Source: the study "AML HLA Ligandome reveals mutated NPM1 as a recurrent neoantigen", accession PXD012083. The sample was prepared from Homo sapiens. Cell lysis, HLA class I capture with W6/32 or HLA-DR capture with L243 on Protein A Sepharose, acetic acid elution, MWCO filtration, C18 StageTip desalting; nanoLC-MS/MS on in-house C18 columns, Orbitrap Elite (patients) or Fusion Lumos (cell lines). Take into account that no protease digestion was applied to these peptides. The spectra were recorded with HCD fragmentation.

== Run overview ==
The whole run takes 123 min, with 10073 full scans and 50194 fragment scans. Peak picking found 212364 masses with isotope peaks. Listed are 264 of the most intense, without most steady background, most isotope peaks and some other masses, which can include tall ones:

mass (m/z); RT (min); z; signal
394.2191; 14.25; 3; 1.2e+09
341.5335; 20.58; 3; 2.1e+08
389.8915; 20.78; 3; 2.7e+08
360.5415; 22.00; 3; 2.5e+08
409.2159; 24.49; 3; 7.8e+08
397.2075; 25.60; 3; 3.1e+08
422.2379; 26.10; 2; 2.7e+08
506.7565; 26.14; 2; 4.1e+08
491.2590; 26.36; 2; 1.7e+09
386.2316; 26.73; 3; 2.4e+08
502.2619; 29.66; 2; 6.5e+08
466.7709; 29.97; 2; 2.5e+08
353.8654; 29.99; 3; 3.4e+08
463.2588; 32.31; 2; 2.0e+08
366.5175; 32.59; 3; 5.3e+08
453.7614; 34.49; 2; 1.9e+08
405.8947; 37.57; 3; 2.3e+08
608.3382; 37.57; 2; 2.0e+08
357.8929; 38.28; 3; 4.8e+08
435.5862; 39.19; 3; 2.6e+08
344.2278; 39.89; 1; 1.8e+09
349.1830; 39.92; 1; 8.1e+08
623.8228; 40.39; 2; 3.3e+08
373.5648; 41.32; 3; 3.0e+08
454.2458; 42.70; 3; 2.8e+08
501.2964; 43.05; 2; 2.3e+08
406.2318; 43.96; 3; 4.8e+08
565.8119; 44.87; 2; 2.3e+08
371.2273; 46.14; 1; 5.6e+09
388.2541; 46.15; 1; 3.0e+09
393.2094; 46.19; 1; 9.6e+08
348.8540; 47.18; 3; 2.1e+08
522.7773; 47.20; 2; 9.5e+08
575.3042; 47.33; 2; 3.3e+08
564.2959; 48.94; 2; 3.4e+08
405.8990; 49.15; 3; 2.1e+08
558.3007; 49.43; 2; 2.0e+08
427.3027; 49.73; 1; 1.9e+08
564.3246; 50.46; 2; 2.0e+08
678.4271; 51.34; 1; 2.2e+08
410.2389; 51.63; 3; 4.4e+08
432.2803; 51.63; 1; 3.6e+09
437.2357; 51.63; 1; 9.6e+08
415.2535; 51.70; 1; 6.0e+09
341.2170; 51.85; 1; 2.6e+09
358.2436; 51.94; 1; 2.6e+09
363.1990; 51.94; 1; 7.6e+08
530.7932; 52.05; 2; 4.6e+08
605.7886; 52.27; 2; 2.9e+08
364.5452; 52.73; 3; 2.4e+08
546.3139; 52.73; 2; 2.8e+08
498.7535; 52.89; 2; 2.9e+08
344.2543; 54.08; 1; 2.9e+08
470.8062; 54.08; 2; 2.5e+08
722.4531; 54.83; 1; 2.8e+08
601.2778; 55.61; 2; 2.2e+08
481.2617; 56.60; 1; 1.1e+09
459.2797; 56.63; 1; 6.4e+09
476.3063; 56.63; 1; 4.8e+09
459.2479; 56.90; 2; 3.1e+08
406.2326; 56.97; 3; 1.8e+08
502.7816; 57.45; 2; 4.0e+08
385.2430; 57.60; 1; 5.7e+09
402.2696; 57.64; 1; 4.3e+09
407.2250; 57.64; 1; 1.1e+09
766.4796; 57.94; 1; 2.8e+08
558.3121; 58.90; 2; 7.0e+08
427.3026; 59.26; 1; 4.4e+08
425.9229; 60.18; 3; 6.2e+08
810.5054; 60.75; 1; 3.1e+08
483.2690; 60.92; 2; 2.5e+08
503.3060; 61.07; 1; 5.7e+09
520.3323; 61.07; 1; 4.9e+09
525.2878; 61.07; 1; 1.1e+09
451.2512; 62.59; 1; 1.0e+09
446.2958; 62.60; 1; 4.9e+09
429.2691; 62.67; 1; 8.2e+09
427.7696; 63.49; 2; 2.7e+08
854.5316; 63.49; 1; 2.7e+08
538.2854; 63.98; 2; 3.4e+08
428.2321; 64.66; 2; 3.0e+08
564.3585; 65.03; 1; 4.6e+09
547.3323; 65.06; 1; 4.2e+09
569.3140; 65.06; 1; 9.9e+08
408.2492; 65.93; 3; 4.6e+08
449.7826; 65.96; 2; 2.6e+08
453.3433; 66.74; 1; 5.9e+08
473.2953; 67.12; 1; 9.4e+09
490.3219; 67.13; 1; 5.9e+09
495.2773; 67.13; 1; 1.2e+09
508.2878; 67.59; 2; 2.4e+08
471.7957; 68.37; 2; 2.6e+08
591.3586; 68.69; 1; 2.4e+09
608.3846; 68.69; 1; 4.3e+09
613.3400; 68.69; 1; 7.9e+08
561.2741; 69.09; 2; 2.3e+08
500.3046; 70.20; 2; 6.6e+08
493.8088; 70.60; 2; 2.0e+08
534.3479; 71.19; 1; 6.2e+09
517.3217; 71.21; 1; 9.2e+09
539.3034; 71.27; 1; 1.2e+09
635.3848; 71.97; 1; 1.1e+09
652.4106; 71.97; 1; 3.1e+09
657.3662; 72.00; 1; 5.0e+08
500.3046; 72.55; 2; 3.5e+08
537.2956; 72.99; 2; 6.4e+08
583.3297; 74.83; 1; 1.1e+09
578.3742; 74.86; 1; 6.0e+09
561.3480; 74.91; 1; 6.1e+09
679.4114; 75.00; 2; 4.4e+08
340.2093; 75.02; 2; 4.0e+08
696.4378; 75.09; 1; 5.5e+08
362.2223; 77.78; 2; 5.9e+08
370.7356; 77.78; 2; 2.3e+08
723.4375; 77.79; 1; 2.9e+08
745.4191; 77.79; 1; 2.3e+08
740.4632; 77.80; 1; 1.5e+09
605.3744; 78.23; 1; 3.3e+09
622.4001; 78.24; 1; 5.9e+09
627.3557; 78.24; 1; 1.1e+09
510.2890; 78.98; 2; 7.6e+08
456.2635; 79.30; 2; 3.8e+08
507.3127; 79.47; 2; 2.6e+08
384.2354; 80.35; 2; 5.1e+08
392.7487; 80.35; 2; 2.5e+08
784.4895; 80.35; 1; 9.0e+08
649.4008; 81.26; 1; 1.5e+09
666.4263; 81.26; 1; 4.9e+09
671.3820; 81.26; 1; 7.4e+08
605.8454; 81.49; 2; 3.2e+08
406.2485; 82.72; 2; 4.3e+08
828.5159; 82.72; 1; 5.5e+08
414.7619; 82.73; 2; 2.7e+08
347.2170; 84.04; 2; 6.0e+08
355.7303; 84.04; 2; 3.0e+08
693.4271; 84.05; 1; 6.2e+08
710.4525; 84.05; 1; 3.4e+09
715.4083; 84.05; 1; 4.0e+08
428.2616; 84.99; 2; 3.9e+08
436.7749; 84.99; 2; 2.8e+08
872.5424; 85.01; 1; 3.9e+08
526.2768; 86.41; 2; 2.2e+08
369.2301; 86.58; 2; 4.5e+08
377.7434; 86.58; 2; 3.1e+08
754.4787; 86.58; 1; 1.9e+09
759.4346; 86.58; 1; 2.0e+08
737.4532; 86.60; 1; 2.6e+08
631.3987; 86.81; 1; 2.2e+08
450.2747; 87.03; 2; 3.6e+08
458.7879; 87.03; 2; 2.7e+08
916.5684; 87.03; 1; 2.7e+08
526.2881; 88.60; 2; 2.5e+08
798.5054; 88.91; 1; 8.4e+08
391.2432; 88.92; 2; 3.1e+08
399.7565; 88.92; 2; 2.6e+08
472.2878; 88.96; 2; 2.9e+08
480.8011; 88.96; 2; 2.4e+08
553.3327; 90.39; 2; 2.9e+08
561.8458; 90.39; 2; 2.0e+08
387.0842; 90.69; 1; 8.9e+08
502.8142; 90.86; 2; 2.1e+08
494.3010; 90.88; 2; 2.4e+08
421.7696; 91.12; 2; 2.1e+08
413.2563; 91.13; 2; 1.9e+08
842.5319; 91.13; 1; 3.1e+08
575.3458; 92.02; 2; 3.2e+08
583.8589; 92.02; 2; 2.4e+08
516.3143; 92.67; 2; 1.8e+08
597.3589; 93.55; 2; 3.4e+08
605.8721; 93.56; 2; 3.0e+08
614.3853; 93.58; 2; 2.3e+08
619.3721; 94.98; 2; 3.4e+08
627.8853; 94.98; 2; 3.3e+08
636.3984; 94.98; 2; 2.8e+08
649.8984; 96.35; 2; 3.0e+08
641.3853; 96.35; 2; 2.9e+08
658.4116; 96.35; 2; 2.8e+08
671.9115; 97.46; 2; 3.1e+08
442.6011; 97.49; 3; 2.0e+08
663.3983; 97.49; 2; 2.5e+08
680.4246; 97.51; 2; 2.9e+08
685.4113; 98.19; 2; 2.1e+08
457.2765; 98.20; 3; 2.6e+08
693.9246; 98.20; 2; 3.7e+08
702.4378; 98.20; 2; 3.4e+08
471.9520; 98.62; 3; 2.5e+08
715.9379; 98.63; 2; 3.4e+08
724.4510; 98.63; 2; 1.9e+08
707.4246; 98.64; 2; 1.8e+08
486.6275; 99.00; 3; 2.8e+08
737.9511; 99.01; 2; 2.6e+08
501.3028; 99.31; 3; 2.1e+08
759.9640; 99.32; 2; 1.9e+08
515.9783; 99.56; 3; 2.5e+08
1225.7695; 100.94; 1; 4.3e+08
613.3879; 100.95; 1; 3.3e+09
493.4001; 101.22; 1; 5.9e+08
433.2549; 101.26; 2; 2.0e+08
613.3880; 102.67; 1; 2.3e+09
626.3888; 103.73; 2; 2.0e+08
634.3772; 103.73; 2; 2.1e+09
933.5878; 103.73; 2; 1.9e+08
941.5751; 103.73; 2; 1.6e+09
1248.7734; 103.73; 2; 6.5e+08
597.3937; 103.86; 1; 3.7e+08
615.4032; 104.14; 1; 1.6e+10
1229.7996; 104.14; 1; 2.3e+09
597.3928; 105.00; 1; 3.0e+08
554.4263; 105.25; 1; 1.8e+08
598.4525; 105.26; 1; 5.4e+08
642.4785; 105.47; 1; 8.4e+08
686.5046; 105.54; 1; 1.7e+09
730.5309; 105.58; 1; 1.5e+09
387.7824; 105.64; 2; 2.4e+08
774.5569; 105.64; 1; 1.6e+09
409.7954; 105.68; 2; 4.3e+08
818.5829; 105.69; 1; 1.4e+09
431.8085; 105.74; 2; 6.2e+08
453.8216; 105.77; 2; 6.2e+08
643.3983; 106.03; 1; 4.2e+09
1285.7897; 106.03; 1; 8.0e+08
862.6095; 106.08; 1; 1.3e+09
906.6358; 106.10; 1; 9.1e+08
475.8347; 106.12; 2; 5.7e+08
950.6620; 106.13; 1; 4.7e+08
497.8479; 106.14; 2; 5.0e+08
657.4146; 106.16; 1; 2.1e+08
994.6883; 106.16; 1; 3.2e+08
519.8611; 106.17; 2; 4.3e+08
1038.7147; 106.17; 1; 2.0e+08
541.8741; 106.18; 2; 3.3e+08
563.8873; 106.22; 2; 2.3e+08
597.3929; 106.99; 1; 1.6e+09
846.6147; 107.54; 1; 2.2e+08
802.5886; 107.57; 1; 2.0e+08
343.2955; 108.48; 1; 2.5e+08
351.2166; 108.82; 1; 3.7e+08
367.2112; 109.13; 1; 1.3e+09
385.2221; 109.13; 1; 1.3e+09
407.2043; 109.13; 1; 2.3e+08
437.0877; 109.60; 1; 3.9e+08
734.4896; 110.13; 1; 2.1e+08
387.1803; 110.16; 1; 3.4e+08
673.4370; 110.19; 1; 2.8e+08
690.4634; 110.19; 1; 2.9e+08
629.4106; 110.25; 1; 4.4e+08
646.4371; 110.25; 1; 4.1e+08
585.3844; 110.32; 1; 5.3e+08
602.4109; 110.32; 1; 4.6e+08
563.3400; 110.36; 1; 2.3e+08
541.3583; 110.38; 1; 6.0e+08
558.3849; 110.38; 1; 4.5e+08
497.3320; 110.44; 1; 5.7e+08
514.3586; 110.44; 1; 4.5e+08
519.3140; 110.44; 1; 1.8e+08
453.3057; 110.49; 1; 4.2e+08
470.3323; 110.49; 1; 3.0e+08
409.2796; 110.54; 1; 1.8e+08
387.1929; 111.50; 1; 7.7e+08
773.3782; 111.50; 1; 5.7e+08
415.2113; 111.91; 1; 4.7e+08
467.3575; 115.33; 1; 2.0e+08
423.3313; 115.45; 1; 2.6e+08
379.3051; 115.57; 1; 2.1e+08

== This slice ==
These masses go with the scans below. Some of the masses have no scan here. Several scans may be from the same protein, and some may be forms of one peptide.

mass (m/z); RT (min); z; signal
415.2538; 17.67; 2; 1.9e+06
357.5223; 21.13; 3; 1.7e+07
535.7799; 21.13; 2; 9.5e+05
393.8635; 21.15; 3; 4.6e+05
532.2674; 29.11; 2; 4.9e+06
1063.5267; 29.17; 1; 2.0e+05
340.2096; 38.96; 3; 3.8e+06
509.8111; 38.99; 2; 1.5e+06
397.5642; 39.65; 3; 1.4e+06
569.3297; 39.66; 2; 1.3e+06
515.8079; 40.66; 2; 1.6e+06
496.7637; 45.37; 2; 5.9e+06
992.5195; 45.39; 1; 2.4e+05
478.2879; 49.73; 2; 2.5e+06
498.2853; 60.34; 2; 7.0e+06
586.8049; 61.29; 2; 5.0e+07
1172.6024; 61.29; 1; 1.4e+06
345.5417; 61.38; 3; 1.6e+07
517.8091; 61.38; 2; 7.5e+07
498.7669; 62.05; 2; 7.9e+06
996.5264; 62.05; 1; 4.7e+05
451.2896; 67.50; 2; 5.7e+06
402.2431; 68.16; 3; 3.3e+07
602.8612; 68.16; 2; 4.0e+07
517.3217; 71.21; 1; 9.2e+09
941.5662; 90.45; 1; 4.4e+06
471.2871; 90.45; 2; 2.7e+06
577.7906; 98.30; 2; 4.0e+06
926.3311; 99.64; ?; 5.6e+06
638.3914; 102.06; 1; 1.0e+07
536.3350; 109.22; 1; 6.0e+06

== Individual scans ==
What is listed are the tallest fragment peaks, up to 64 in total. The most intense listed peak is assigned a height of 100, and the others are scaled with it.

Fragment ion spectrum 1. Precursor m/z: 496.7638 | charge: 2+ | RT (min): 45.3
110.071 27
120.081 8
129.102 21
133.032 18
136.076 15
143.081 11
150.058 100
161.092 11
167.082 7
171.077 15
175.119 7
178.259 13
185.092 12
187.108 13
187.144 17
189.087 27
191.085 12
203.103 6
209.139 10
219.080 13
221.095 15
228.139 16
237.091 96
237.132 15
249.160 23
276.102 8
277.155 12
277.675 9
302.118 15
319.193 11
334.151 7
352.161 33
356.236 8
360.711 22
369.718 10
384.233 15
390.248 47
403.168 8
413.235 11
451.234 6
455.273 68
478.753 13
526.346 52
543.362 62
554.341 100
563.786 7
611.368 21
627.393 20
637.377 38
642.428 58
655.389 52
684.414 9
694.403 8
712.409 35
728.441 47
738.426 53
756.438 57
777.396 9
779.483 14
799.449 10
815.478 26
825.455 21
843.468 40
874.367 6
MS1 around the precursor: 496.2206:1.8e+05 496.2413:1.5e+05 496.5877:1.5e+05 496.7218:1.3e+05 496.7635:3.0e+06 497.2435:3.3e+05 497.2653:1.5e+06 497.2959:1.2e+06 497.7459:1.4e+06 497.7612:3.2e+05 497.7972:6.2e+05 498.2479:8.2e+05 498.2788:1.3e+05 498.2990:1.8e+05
Interpreted peaks: 150.058: y1 | 161.092: int(TS-CO) | 171.077: int(TS-H2O) | 185.092: int(TT-H2O) | 189.087: int(TS) | 203.103: int(TT) | 219.080: y2-H2O | 228.139: b4^2+ | 237.091: y2 | 277.675: b5^2+ | 319.193: b6-H2O^2+ | 369.718: b7-H2O^2+ | 384.233: b3 | 413.235: b8-H2O^2+ | 455.273: b4 | 526.346: a5 | 554.341: b5 | 627.393: a6 | 637.377: b6-H2O | 655.389: b6 | 728.441: a7 | 738.426: b7-H2O | 756.438: b7 | 815.478: a8 | 825.455: b8-H2O | 843.468: b8
Proposed sequence: RNIAVTTSM (very strong)
Protein: Integrin alpha-L (ITGAL, P20701)

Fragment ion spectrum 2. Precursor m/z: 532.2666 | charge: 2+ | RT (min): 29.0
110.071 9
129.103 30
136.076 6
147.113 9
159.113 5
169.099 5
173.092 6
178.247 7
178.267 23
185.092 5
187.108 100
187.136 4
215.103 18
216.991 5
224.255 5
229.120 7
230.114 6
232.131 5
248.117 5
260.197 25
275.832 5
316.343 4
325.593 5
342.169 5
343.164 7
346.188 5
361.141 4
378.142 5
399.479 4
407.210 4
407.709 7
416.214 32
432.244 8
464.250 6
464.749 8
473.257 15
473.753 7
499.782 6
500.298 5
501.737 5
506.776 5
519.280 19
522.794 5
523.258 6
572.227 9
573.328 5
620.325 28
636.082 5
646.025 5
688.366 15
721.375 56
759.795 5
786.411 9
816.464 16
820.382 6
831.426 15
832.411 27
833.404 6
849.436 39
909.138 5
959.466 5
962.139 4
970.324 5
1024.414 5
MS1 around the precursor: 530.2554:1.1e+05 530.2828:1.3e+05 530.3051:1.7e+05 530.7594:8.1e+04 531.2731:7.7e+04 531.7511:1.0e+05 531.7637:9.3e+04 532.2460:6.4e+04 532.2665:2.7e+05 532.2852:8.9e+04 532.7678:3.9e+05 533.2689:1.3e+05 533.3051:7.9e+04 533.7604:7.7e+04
Interpreted peaks: 129.103: y1-H2O | 147.113: y1 | 187.108: a2 | 215.103: b2 | 229.120: int(DL) | 230.114: int(QT) | 260.197: y2 | 343.164: b3 | 416.214: y8-H2O^2+ | 432.244: y4 | 519.280: y5 | 523.258: precursor-H2O^2+ | 620.325: y6 | 721.375: y7 | 831.426: y8-H2O | 832.411: y8-NH3 | 849.436: y8
Proposed sequence: DVQTTSGDLK (very strong)
Protein: Mitochondrial nucleoid-associated protein 1 (MTNAP1, Q9BSJ5)

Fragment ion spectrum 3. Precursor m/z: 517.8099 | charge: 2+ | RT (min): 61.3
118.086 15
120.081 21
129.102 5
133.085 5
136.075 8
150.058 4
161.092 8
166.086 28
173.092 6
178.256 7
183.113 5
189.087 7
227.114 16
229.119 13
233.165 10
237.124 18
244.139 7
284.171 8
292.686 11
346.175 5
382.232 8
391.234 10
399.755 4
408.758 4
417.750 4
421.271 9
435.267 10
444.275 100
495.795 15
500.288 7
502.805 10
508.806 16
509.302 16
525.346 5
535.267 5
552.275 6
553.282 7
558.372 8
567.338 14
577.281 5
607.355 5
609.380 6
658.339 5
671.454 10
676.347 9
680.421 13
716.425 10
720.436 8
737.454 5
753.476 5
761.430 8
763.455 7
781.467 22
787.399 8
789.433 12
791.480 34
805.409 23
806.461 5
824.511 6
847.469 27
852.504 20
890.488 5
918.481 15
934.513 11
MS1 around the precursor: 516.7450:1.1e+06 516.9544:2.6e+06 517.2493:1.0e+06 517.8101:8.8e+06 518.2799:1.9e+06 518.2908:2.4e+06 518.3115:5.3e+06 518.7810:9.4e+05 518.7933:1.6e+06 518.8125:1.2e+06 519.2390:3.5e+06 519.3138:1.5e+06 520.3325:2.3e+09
Interpreted peaks: 120.081: Imm-F | 166.086: y1 | 227.114: b2-NH3 | 237.124: y2 | 244.139: b2 | 284.171: b5-NH3^2+ | 292.686: b5^2+ | 391.234: b7-NH3^2+ | 399.755: b7^2+ | 435.267: b8^2+ | 508.806: precursor-H2O^2+ | 509.302: precursor-NH3^2+ | 567.338: b5-NH3 | 607.355: y5 | 680.421: b6-NH3 | 720.436: y6 | 781.467: b7-NH3 | 791.480: y7 | 852.504: b8-NH3
Proposed sequence: SRALRLTAF (very strong)
Protein: Integrin alpha-L (ITGAL, P20701)

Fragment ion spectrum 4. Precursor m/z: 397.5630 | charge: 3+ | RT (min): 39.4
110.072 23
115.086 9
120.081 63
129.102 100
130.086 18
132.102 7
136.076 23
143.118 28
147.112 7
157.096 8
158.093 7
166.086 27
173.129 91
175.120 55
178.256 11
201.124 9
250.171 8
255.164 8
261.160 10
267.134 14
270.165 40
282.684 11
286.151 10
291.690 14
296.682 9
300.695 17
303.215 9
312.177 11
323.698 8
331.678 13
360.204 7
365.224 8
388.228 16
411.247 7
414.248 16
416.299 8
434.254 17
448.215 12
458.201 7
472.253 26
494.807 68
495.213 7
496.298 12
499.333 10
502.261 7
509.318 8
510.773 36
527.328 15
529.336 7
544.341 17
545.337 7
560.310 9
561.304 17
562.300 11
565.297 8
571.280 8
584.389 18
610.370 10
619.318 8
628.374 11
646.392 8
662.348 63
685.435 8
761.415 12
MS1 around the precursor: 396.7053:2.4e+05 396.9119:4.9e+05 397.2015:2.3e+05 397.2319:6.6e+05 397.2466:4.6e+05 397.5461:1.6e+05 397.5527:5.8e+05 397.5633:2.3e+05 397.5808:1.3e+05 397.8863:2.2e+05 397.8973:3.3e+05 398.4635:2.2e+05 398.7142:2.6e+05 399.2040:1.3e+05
Interpreted peaks: 158.093: y1-NH3 | 175.120: y1 | 303.215: y2 | 331.678: y5^2+ | 434.254: y3 | 529.336: b5 | 565.297: y4 | 662.348: y5 | 761.415: y6
Proposed sequence: TTVKVPMMKR (very strong)
Protein: Alpha-1-antitrypsin (SERPINA1, P01009)

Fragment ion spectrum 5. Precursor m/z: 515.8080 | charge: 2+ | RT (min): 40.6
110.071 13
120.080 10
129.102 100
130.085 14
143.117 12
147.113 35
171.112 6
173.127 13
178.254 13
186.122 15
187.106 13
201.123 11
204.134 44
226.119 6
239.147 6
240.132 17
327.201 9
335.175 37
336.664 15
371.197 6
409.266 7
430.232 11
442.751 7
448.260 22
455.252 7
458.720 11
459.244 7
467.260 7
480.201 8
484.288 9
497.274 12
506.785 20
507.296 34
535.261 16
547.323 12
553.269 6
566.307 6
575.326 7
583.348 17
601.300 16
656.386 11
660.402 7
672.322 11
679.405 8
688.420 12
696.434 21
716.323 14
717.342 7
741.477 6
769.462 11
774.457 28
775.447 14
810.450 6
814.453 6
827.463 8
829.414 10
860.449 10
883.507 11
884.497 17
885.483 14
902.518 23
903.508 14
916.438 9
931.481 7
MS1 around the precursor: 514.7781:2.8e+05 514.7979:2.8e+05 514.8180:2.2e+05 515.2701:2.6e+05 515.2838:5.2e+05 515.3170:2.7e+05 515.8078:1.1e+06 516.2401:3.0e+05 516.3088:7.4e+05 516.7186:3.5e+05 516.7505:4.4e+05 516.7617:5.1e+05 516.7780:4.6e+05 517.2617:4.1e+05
Interpreted peaks: 129.102: y1-H2O | 130.085: y1-NH3 | 147.113: y1 | 186.122: y2-H2O | 187.106: y2-NH3 | 204.134: y2 | 239.147: b2-H2O | 240.132: b2-NH3 | 327.201: int(NLV) | 335.175: y3 | 371.197: b3 | 442.751: b8^2+ | 448.260: y4 | 467.260: b4-NH3 | 484.288: b4 | 507.296: precursor-NH3^2+ | 547.323: y5 | 583.348: b5 | 660.402: y6 | 679.405: b6-NH3 | 696.434: b6 | 774.457: y7 | 810.450: b7-NH3 | 884.497: b8 | 885.483: y8-NH3 | 902.518: y8
Proposed sequence: KQNLVIMGK (very strong)
Protein: Dihydrofolate reductase (DHFR, P00374)

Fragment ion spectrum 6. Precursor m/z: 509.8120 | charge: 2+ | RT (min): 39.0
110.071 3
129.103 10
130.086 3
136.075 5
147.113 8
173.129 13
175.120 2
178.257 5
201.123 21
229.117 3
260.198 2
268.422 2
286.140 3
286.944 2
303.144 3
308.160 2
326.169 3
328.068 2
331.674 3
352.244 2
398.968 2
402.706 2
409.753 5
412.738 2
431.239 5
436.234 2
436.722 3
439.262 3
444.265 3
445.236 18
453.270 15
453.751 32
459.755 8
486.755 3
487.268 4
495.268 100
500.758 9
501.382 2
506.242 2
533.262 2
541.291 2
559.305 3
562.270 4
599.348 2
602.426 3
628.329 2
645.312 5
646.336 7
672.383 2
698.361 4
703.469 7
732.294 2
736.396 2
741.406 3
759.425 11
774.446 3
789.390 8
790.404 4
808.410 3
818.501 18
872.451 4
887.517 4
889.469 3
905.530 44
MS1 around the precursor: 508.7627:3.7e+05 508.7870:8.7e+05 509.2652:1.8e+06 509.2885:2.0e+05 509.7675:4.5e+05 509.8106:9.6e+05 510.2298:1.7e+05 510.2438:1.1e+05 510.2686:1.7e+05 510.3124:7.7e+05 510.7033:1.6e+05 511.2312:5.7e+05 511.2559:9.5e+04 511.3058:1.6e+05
Interpreted peaks: 129.103: y1-H2O | 130.086: y1-NH3 | 147.113: y1 | 173.129: a2 | 201.123: b2 | 260.198: y2 | 352.244: y6^2+ | 409.753: y7^2+ | 444.265: y8-H2O^2+ | 453.270: y8^2+ | 501.382: y4 | 602.426: y5 | 628.329: b6-H2O | 646.336: b6 | 703.469: y6 | 741.406: b7-H2O | 759.425: b7 | 818.501: y7 | 887.517: y8-H2O | 905.530: y8
Proposed sequence: ISDTTKLLK (very strong)
Protein: Phospholipid phosphatase-related protein type 3 (PLPPR3, Q6T4P5)

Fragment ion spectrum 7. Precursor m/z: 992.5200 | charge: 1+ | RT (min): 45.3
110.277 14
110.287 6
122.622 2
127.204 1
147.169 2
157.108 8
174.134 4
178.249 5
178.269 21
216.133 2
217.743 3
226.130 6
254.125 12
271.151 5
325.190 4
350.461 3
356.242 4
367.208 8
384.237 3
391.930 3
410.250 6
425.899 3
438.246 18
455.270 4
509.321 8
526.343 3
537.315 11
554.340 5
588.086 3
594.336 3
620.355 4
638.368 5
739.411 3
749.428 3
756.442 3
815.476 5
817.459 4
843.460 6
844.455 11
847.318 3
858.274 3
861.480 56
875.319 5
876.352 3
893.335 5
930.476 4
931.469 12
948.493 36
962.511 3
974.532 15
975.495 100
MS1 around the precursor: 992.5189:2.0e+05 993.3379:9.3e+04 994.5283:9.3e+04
The same neutral mass as scan 1, in a different charge state and at about the same time. The peaks in common include scan 1's b3, b4, b5, b7 and b8.
Interpreted peaks: 271.151: b2 | 356.242: a3 | 384.237: b3 | 438.246: b4-NH3 | 455.270: b4 | 526.343: a5 | 537.315: b5-NH3 | 554.340: b5 | 638.368: b6-NH3 | 739.411: b7-NH3 | 756.442: b7 | 815.476: a8 | 843.460: b8 | 975.495: precursor-NH3
Proposed sequence: RNIAVTTSM (very strong)
Protein: Integrin alpha-L (ITGAL, P20701)

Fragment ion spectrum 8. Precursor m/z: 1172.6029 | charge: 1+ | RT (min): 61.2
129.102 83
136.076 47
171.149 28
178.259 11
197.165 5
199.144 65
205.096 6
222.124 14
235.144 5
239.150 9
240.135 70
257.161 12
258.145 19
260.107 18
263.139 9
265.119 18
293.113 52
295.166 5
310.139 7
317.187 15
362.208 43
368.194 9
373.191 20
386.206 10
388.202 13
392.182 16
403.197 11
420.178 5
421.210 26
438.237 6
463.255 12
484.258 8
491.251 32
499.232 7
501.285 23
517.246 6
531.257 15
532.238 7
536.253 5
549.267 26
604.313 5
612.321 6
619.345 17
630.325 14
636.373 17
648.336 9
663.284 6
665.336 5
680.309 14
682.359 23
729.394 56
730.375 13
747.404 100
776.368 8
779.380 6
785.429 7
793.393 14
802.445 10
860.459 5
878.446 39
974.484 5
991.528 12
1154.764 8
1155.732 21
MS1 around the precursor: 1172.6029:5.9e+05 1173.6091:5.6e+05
Interpreted peaks: 136.076: Imm-Y | 171.149: a2 | 199.144: b2 | 235.144: int(VY-CO) | 240.135: int(EK-H2O) | 257.161: int(KQ) | 258.145: int(EK) | 260.107: int(QM) | 263.139: int(VY) | 265.119: int(YE-CO) | 293.113: int(YE) | 295.166: y2 | 362.208: b3 | 368.194: int(EKQ-H2O) | 373.191: int(QML) | 386.206: int(EKQ) | 388.202: int(KQM) | 392.182: int(VYE) | 403.197: int(YEK-H2O) | 421.210: int(YEK) | 463.255: a4 | 491.251: b4 | 501.285: int(KQML) | 517.246: int(EKQM) | 536.253: y4-H2O | 549.267: int(YEKQ) | 619.345: b5 | 665.336: y5-NH3 | 682.359: y5 | 729.394: b6-H2O | 730.375: b6-NH3 | 747.404: b6 | 793.393: y6-H2O | 878.446: b7 | 991.528: b8
Proposed sequence: VVYEKQMLY (very strong)
Protein: Integrin alpha-L (ITGAL, P20701)

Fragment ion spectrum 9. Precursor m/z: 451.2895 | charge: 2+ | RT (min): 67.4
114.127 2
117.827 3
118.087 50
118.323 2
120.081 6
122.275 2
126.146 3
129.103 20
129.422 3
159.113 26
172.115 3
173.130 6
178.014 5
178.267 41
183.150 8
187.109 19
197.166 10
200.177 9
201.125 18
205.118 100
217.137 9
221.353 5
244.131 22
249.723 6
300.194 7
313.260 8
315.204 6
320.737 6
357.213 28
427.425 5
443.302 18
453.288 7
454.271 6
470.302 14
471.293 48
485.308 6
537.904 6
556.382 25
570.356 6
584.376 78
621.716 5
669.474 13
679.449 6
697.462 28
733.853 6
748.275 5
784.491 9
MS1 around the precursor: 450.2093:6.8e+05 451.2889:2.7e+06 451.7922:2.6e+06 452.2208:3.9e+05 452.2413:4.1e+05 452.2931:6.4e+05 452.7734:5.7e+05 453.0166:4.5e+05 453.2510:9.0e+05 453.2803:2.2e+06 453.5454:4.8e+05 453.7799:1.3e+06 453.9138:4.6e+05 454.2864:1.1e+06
Interpreted peaks: 118.087: y1 | 173.130: int(LS-CO) | 187.109: y2-H2O | 200.177: a2 | 201.125: int(LS) | 205.118: y2 | 244.131: int(VSG) | 300.194: y3-H2O | 315.204: b3 | 357.213: int(SGVI) | 443.302: a5 | 453.288: b5-H2O | 454.271: b5-NH3 | 471.293: b5 | 556.382: a6 | 584.376: b6 | 679.449: b7-H2O | 697.462: b7 | 784.491: b8
Proposed sequence: KVSGVILSV (very strong)
Protein: H(+)/Cl(-) exchange transporter 7 (CLCN7, P51798)

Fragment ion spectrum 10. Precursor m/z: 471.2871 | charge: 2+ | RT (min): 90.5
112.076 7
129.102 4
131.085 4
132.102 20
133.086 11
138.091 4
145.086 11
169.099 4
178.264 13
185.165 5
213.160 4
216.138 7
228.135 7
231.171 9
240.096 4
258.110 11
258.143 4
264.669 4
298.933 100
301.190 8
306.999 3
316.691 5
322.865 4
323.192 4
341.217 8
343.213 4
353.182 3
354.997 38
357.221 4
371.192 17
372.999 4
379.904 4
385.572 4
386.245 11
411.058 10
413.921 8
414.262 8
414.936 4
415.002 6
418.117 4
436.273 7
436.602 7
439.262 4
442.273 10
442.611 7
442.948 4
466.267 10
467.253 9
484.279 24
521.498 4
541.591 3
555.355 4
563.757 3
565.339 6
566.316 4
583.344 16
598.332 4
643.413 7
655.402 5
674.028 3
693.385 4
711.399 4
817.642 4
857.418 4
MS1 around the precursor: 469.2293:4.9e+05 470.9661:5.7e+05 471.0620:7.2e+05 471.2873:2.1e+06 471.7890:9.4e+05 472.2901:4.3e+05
Interpreted peaks: 132.102: y1 | 213.160: y2-H2O | 231.171: y2 | 240.096: b2-H2O | 258.110: b2 | 341.217: y3-H2O | 353.182: b3-H2O | 371.192: b3 | 466.267: b4-H2O | 467.253: b4-NH3 | 484.279: b4 | 555.355: a5 | 565.339: b5-H2O | 566.316: b5-NH3 | 583.344: b5 | 693.385: b6-H2O | 711.399: b6
Proposed sequence: QEILVQVI (very strong)
Protein: Integrin alpha-L (ITGAL, P20701)

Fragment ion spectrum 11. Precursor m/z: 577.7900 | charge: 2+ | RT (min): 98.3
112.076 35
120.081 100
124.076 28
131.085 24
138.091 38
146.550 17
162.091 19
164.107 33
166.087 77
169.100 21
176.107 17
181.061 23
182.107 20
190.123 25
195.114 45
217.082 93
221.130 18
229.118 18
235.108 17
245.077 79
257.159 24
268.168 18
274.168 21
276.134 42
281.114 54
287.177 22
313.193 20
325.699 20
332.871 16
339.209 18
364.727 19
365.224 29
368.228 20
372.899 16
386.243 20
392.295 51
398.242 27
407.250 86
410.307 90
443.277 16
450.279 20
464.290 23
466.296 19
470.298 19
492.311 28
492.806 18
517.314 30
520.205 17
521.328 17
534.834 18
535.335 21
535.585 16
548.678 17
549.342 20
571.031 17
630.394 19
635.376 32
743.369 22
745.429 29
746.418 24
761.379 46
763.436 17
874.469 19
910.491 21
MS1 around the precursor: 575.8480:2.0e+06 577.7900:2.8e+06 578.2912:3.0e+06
Interpreted peaks: 120.081: Imm-F | 166.087: y1 | 217.082: a2 | 245.077: b2 | 281.114: y2 | 470.298: int(KILD) | 517.314: int(FQKI) | 520.205: b4 | 635.376: y5 | 743.369: b6-H2O | 745.429: y6-H2O | 761.379: b6 | 763.436: y6 | 874.469: b7
Proposed sequence: DEFQKILDF (very strong)
Protein: Integrin alpha-L (ITGAL, P20701)

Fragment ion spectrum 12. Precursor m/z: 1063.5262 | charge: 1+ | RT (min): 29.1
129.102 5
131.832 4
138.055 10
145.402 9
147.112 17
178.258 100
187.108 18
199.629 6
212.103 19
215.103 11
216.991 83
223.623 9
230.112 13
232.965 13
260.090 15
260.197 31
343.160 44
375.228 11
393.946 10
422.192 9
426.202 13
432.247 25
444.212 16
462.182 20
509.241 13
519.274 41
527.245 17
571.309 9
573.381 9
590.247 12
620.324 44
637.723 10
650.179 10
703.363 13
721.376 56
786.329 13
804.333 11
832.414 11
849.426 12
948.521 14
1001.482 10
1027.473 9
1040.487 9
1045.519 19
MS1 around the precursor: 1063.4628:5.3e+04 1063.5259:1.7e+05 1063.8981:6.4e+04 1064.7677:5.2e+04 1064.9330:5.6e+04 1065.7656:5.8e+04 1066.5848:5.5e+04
Same neutral mass as scan 2, in a different charge state and at about the same time. The peaks in common include that scan's b3, y1, y2, y4, y5, y6, y7 and y8.
Interpreted peaks: 129.102: y1-H2O | 147.112: y1 | 187.108: a2 | 212.103: int(QT-H2O) | 215.103: b2 | 230.112: int(QT) | 260.090: int(SGD) | 260.197: y2 | 343.160: b3 | 375.228: y3 | 432.247: y4 | 444.212: b4 | 519.274: y5 | 527.245: b5-H2O | 620.324: y6 | 703.363: y7-H2O | 721.376: y7 | 786.329: b8-H2O | 804.333: b8 | 832.414: y8-NH3 | 849.426: y8 | 1045.519: precursor-H2O
Proposed sequence: DVQTTSGDLK (very strong)
Protein: Mitochondrial nucleoid-associated protein 1 (MTNAP1, Q9BSJ5)

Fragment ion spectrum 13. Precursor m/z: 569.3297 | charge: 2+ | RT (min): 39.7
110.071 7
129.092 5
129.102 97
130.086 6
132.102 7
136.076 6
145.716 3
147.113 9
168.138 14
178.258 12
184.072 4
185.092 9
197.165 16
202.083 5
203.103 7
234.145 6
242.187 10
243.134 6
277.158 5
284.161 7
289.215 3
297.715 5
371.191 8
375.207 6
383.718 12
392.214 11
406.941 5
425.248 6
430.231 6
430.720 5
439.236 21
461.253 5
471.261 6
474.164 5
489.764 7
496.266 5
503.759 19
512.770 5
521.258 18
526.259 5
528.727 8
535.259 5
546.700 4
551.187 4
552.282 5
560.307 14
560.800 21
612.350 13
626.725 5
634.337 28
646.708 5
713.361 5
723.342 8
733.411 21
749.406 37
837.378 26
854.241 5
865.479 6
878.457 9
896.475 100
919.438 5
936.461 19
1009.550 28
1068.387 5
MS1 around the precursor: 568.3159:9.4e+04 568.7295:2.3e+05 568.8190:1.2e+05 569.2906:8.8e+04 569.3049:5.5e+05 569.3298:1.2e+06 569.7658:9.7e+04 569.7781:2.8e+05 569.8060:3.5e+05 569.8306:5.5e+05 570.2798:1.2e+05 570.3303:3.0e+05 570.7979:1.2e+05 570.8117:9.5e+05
Interpreted peaks: 129.102: y1-H2O | 130.086: y1-NH3 | 136.076: Imm-Y | 147.113: y1 | 234.145: y2 | 242.187: b2 | 392.214: y4 | 521.258: y5 | 634.337: y6 | 733.411: y7 | 878.457: y8-H2O | 896.475: y8 | 1009.550: y9
Proposed sequence: KIYVIEGTSK (very strong)
Protein: Integrin alpha-L (ITGAL, P20701)

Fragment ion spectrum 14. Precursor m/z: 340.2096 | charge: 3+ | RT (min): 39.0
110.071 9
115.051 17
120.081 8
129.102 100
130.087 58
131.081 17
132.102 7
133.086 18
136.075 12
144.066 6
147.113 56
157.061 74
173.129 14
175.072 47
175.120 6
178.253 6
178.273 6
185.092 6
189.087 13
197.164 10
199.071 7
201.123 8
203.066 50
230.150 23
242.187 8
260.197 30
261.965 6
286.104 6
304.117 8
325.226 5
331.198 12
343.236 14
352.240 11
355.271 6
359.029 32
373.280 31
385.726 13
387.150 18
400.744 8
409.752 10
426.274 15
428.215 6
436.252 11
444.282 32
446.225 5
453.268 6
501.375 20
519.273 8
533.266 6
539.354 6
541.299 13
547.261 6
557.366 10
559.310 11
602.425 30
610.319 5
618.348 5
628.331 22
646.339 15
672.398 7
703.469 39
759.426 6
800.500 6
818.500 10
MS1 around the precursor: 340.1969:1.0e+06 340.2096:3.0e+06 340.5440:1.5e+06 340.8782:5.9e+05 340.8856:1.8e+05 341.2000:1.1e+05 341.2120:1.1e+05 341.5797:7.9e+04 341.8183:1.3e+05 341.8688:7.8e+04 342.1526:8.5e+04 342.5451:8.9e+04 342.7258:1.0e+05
The same neutral mass as scan 6, at another charge and at about the same time. The peaks in common include scan 6's y2, y4, y5, y6, y6^2+, y7, y7^2+ and y8^2+.
Interpreted peaks: 129.102: y1-H2O | 130.087: y1-NH3 | 147.113: y1 | 173.129: a2 | 201.123: b2 | 242.187: y2-H2O | 260.197: y2 | 331.198: int(TTK) | 343.236: y6-H2O^2+ | 352.240: y6^2+ | 355.271: y3-H2O | 373.280: y3 | 400.744: y7-H2O^2+ | 409.752: y7^2+ | 444.282: int(TTKL) | 446.225: int(DTTK) | 453.268: y8^2+ | 501.375: y4 | 602.425: y5 | 618.348: a6 | 628.331: b6-H2O | 646.339: b6 | 703.469: y6 | 759.426: b7 | 818.500: y7
Proposed sequence: ISDTTKLLK (very strong)
Protein: Phospholipid phosphatase-related protein type 3 (PLPPR3, Q6T4P5)

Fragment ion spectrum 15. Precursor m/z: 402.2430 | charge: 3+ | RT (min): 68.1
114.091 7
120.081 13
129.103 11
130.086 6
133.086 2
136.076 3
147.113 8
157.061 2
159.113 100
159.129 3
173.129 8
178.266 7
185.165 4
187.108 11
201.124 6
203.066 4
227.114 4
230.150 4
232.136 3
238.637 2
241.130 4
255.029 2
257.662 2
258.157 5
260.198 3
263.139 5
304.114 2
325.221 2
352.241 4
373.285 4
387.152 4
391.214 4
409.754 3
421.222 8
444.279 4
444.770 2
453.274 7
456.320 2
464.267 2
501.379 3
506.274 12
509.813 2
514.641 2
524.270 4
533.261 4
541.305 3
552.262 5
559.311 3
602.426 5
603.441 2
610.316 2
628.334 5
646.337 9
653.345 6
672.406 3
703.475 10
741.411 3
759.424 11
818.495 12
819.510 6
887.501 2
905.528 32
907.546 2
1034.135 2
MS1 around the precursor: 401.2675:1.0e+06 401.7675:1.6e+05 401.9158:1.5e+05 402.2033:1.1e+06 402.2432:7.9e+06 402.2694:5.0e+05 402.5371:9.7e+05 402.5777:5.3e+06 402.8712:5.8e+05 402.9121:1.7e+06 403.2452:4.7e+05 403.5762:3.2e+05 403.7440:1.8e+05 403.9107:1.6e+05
Relative to scan 6, this peptide measures about 186.10 Da heavier. Recurring here: that scan's y4, y5, y6, y6^2+, y7, y7^2+, y8 and y8^2+.
Interpreted peaks: 129.103: y1-H2O | 130.086: y1-NH3 | 147.113: y1 | 159.113: a2 | 173.129: int(IS-CO) | 187.108: b2 | 201.124: int(IS) | 203.066: int(SD) | 230.150: int(TK) | 260.198: y2 | 304.114: int(SDT) | 352.241: y6^2+ | 373.285: y3 | 409.754: y7^2+ | 453.274: y8^2+ | 456.320: int(TKLL) | 464.267: b9-H2O^2+ | 501.379: y4 | 509.813: y9^2+ | 602.426: y5 | 703.475: y6 | 818.495: y7 | 905.528: y8
Proposed sequence: SVISDTTKLLK (very strong)
Protein: Phospholipid phosphatase-related protein type 3 (PLPPR3, Q6T4P5)

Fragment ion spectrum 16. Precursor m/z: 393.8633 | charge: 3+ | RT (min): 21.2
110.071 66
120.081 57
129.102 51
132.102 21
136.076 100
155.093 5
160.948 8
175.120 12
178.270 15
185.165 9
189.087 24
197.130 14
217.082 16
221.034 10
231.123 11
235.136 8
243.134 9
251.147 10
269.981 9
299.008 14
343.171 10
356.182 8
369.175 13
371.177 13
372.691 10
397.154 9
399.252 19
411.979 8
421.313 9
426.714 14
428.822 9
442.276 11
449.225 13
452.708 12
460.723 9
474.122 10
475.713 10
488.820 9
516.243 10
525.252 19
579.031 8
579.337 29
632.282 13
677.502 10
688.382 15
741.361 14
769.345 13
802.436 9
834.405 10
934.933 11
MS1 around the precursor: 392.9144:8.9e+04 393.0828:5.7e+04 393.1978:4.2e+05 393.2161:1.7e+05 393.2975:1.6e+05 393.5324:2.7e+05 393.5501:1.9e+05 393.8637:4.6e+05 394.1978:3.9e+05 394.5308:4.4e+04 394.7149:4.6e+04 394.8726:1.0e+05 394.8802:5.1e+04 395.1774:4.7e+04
Interpreted peaks: none
Proposed sequence: unassigned

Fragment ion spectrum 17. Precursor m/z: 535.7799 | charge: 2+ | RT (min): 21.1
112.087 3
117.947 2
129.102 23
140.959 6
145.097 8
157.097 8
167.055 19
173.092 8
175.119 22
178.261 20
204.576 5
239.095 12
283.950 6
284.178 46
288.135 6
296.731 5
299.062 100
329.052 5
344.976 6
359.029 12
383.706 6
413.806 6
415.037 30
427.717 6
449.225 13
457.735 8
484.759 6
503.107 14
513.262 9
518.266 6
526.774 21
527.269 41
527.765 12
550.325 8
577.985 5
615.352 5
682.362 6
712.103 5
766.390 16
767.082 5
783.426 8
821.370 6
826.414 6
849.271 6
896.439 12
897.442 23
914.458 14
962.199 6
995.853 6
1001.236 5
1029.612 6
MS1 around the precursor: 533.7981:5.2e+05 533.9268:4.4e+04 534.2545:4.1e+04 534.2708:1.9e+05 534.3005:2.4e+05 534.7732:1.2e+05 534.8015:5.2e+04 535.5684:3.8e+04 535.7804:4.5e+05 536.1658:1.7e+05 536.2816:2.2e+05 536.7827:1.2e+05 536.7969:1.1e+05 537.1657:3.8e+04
Interpreted peaks: 112.087: Imm-R-NH3 | 129.102: a2 | 157.097: b2 | 175.119: y1 | 284.178: y4^2+ | 288.135: b3 | 383.706: y6-NH3^2+ | 449.225: y7-NH3^2+ | 457.735: y7^2+ | 526.774: precursor-H2O^2+ | 527.269: precursor-NH3^2+ | 550.325: y4-NH3 | 766.390: y6-NH3 | 783.426: y6 | 896.439: b8 | 897.442: y7-NH3 | 914.458: y7
Proposed sequence: GVMTDVHRR (very strong)
Protein: Non-structural maintenance of chromosomes element 1 homolog (NSMCE1, Q8WV22)

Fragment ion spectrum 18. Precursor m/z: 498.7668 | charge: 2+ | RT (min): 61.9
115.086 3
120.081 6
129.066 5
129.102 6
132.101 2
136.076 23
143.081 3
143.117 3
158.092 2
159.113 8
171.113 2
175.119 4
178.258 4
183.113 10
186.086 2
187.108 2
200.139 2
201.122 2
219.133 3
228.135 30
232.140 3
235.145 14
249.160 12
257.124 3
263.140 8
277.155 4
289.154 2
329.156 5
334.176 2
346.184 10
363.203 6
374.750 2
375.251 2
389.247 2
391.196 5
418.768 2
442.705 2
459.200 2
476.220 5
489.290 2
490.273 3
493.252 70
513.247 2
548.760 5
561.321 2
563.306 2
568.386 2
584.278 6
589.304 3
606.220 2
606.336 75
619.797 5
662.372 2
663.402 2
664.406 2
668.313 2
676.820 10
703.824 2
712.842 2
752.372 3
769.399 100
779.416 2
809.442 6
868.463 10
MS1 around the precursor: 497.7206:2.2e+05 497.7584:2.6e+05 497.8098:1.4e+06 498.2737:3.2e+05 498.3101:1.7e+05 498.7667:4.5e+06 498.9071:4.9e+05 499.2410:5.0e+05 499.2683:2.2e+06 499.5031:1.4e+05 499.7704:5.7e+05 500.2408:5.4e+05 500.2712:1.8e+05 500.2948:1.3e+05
Interpreted peaks: 120.081: Imm-F | 129.066: b2 | 136.076: Imm-Y | 143.117: int(AV-CO) | 158.092: y1-NH3 | 171.113: int(AV) | 175.119: y1 | 200.139: a3 | 228.135: b3 | 232.140: y2 | 235.145: int(VY-CO) | 249.160: int(YI-CO) | 263.140: int(VY) | 277.155: int(YI) | 329.156: y3-NH3 | 334.176: int(AVY) | 346.184: y3 | 363.203: a4 | 391.196: b4 | 476.220: y4-NH3 | 493.252: y4 | 589.304: y5-NH3 | 606.336: y5 | 752.372: y6-NH3 | 769.399: y6 | 868.463: y7
Proposed sequence: GAVYIFNGR (very strong)
Protein: Integrin alpha-L (ITGAL, P20701)

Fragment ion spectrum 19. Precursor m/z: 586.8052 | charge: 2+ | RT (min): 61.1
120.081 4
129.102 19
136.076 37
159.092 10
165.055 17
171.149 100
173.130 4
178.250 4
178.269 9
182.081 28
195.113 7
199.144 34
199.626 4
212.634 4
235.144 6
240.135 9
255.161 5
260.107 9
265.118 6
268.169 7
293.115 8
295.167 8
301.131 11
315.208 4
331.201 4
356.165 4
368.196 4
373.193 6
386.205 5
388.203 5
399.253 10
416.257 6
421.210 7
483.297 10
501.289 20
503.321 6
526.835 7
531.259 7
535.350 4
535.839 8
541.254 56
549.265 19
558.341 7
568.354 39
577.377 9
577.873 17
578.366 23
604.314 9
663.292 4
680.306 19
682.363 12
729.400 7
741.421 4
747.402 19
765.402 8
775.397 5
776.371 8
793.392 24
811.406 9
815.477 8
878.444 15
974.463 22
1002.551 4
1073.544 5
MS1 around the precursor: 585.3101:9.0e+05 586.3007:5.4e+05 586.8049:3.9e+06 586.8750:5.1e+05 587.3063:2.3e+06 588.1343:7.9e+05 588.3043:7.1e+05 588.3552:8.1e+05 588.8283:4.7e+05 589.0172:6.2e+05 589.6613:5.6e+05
The same neutral mass as scan 8, in a different charge state and at about the same time. Recurring here: scan 8's b2, b6, b7, y2 and y5.
Interpreted peaks: 136.076: Imm-Y | 171.149: a2 | 182.081: y1 | 199.144: b2 | 295.167: y2 | 368.196: int(EKQ-H2O) | 373.193: int(QML) | 386.205: int(EKQ) | 388.203: int(KQM) | 421.210: int(YEK) | 501.289: int(KQML) | 549.265: int(YEKQ) | 682.363: y5 | 729.400: b6-H2O | 747.402: b6 | 793.392: y6-H2O | 811.406: y6 | 878.444: b7 | 974.463: y7 | 1073.544: y8
Proposed sequence: VVYEKQMLY (very strong)
Protein: Integrin alpha-L (ITGAL, P20701)

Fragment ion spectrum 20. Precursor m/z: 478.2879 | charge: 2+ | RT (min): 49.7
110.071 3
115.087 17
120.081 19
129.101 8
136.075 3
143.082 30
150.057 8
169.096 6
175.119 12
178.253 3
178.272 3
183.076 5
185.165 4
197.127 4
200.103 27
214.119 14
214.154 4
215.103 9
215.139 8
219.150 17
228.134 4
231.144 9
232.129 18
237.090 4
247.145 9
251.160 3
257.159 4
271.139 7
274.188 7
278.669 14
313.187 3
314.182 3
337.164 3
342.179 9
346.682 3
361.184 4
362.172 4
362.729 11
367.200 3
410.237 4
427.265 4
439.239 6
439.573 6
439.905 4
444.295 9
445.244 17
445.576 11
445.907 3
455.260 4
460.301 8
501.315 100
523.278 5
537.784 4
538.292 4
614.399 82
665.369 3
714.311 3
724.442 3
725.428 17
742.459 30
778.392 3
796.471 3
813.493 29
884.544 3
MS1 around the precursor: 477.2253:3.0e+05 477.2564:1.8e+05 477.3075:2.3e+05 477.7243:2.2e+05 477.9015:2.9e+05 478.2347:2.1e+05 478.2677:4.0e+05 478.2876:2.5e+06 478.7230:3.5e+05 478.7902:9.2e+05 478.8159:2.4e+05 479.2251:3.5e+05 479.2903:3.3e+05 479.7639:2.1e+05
Interpreted peaks: 115.087: a2 | 143.082: b2 | 175.119: y1 | 200.103: int(AQ) | 214.119: b3 | 228.134: int(LGG) | 251.160: y5^2+ | 257.159: y2-NH3 | 271.139: int(AAQ) | 274.188: y2 | 313.187: int(AQL) | 314.182: a4 | 342.179: b4 | 427.265: y4-NH3 | 444.295: y4 | 455.260: b5 | 501.315: y5 | 614.399: y6 | 665.369: b8-NH3 | 725.428: y7-NH3 | 742.459: y7 | 796.471: y8-NH3 | 813.493: y8 | 884.544: y9
Proposed sequence: AAAQLGGIVR (very strong)
Protein: H(+)/Cl(-) exchange transporter 7 (CLCN7, P51798)

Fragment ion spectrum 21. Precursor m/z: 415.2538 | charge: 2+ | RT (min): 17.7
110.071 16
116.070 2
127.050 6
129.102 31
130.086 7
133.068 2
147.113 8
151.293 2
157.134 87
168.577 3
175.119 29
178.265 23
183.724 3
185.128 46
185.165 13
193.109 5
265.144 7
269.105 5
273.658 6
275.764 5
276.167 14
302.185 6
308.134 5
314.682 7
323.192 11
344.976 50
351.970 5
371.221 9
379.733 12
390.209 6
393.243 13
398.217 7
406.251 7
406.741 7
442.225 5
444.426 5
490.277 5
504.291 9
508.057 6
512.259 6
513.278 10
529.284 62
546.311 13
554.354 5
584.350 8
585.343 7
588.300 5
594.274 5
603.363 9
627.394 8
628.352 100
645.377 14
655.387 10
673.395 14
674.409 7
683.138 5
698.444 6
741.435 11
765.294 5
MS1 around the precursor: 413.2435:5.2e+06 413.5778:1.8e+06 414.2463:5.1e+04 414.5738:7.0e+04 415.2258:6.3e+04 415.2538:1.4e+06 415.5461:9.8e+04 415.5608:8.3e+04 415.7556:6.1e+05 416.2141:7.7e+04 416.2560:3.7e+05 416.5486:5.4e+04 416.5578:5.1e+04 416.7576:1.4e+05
Interpreted peaks: 157.134: a2 | 175.119: y1 | 185.128: b2 | 265.144: y5-NH3^2+ | 273.658: y5^2+ | 314.682: y6-NH3^2+ | 323.192: y6^2+ | 371.221: y7-NH3^2+ | 379.733: y7^2+ | 390.209: y4 | 406.251: precursor-H2O^2+ | 406.741: precursor-NH3^2+ | 529.284: y5-NH3 | 546.311: y5 | 584.350: b6 | 627.394: a7 | 628.352: y6-NH3 | 645.377: y6 | 655.387: b7 | 741.435: y7-NH3
Proposed sequence: AIVRSGAR (strong)
Protein: Rabankyrin-5 (ANKFY1, Q9P2R3)

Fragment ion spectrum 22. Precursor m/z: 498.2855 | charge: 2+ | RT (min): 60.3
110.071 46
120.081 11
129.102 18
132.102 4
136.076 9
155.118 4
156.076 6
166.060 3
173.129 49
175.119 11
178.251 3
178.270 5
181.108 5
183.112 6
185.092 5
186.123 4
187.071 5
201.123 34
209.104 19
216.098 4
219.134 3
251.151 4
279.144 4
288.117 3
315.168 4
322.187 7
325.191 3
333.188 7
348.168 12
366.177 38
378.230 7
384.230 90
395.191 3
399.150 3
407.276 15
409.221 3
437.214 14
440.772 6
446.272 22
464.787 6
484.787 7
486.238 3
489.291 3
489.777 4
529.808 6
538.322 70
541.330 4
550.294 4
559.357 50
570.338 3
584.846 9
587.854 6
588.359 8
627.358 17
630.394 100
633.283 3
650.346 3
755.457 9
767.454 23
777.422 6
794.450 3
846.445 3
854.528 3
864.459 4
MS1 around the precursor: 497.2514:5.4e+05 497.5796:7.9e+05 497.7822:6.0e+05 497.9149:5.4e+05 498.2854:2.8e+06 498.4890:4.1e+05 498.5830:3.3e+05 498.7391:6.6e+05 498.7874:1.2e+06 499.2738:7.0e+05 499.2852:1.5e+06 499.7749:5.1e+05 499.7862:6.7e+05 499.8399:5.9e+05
Interpreted peaks: 110.071: Imm-H | 175.119: y1 | 181.108: int(HA-CO) | 201.123: a2 | 209.104: int(HA) | 251.151: int(IH) | 322.187: int(IHA) | 333.188: y3 | 348.168: b3-H2O | 366.177: b3 | 384.230: y7^2+ | 409.221: a4 | 437.214: b4 | 440.772: y8^2+ | 446.272: y4 | 489.777: precursor-NH3^2+ | 550.294: b5 | 559.357: y5 | 630.394: y6 | 767.454: y7
Proposed sequence: DIHAILSAR (very strong)
Protein: Phospholipid phosphatase-related protein type 3 (PLPPR3, Q6T4P5)

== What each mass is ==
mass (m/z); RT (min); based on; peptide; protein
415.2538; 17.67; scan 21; AIVRSGAR; ANKFY1
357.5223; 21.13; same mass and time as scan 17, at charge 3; GVMTDVHRR; NSMCE1
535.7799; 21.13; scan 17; GVMTDVHRR; NSMCE1
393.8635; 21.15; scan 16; unlabelled; -
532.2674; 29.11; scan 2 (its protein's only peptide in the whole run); DVQTTSGDLK; MTNAP1 (rests on one peptide)
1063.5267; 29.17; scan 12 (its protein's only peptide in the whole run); DVQTTSGDLK; MTNAP1 (rests on one peptide)
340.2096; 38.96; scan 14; ISDTTKLLK; PLPPR3
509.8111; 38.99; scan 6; ISDTTKLLK; PLPPR3
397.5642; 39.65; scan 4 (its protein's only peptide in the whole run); TTVKVPMMKR; SERPINA1 (rests on one peptide)
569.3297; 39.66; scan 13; KIYVIEGTSK; ITGAL
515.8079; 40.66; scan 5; KQNLVIMGK; DHFR
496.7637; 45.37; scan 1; RNIAVTTSM; ITGAL
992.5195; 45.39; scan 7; RNIAVTTSM; ITGAL
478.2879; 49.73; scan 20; AAAQLGGIVR; CLCN7
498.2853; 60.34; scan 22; DIHAILSAR; PLPPR3
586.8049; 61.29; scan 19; VVYEKQMLY; ITGAL
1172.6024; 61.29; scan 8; VVYEKQMLY; ITGAL
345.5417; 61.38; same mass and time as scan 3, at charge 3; SRALRLTAF; ITGAL
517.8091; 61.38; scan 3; SRALRLTAF; ITGAL
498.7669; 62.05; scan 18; GAVYIFNGR; ITGAL
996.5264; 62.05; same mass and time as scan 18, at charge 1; GAVYIFNGR; ITGAL
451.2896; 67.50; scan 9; KVSGVILSV; CLCN7
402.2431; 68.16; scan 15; SVISDTTKLLK; PLPPR3
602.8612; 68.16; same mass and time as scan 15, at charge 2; SVISDTTKLLK; PLPPR3
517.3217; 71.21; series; likely an ethoxylated polymer, in a series 44.026 Da apart in neutral mass; -
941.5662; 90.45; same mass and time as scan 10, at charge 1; QEILVQVI; ITGAL
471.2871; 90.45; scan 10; QEILVQVI; ITGAL
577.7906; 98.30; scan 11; DEFQKILDF; ITGAL
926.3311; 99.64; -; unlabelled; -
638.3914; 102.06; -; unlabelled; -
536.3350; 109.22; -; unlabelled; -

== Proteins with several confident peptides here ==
- Scans 1, 3, 7, 8, 10, 11, 13, 18 and 19: 7 peptides of Integrin alpha-L (ITGAL, P20701). These scans cover residues 170-178, 330-339, 549-557, 697-705, 790-798, 1027-1034 and 1083-1091 of its 1170 residues.
- Scans 6, 14, 15 and 22: 3 peptides of Phospholipid phosphatase-related protein type 3 (PLPPR3, Q6T4P5). These scans cover residues 192-200 and 224-234 of its 718 residues.
- Scans 9 and 20: 2 peptides of H(+)/Cl(-) exchange transporter 7 (CLCN7, P51798). These scans cover residues 230-238 and 552-561 of its 805 residues.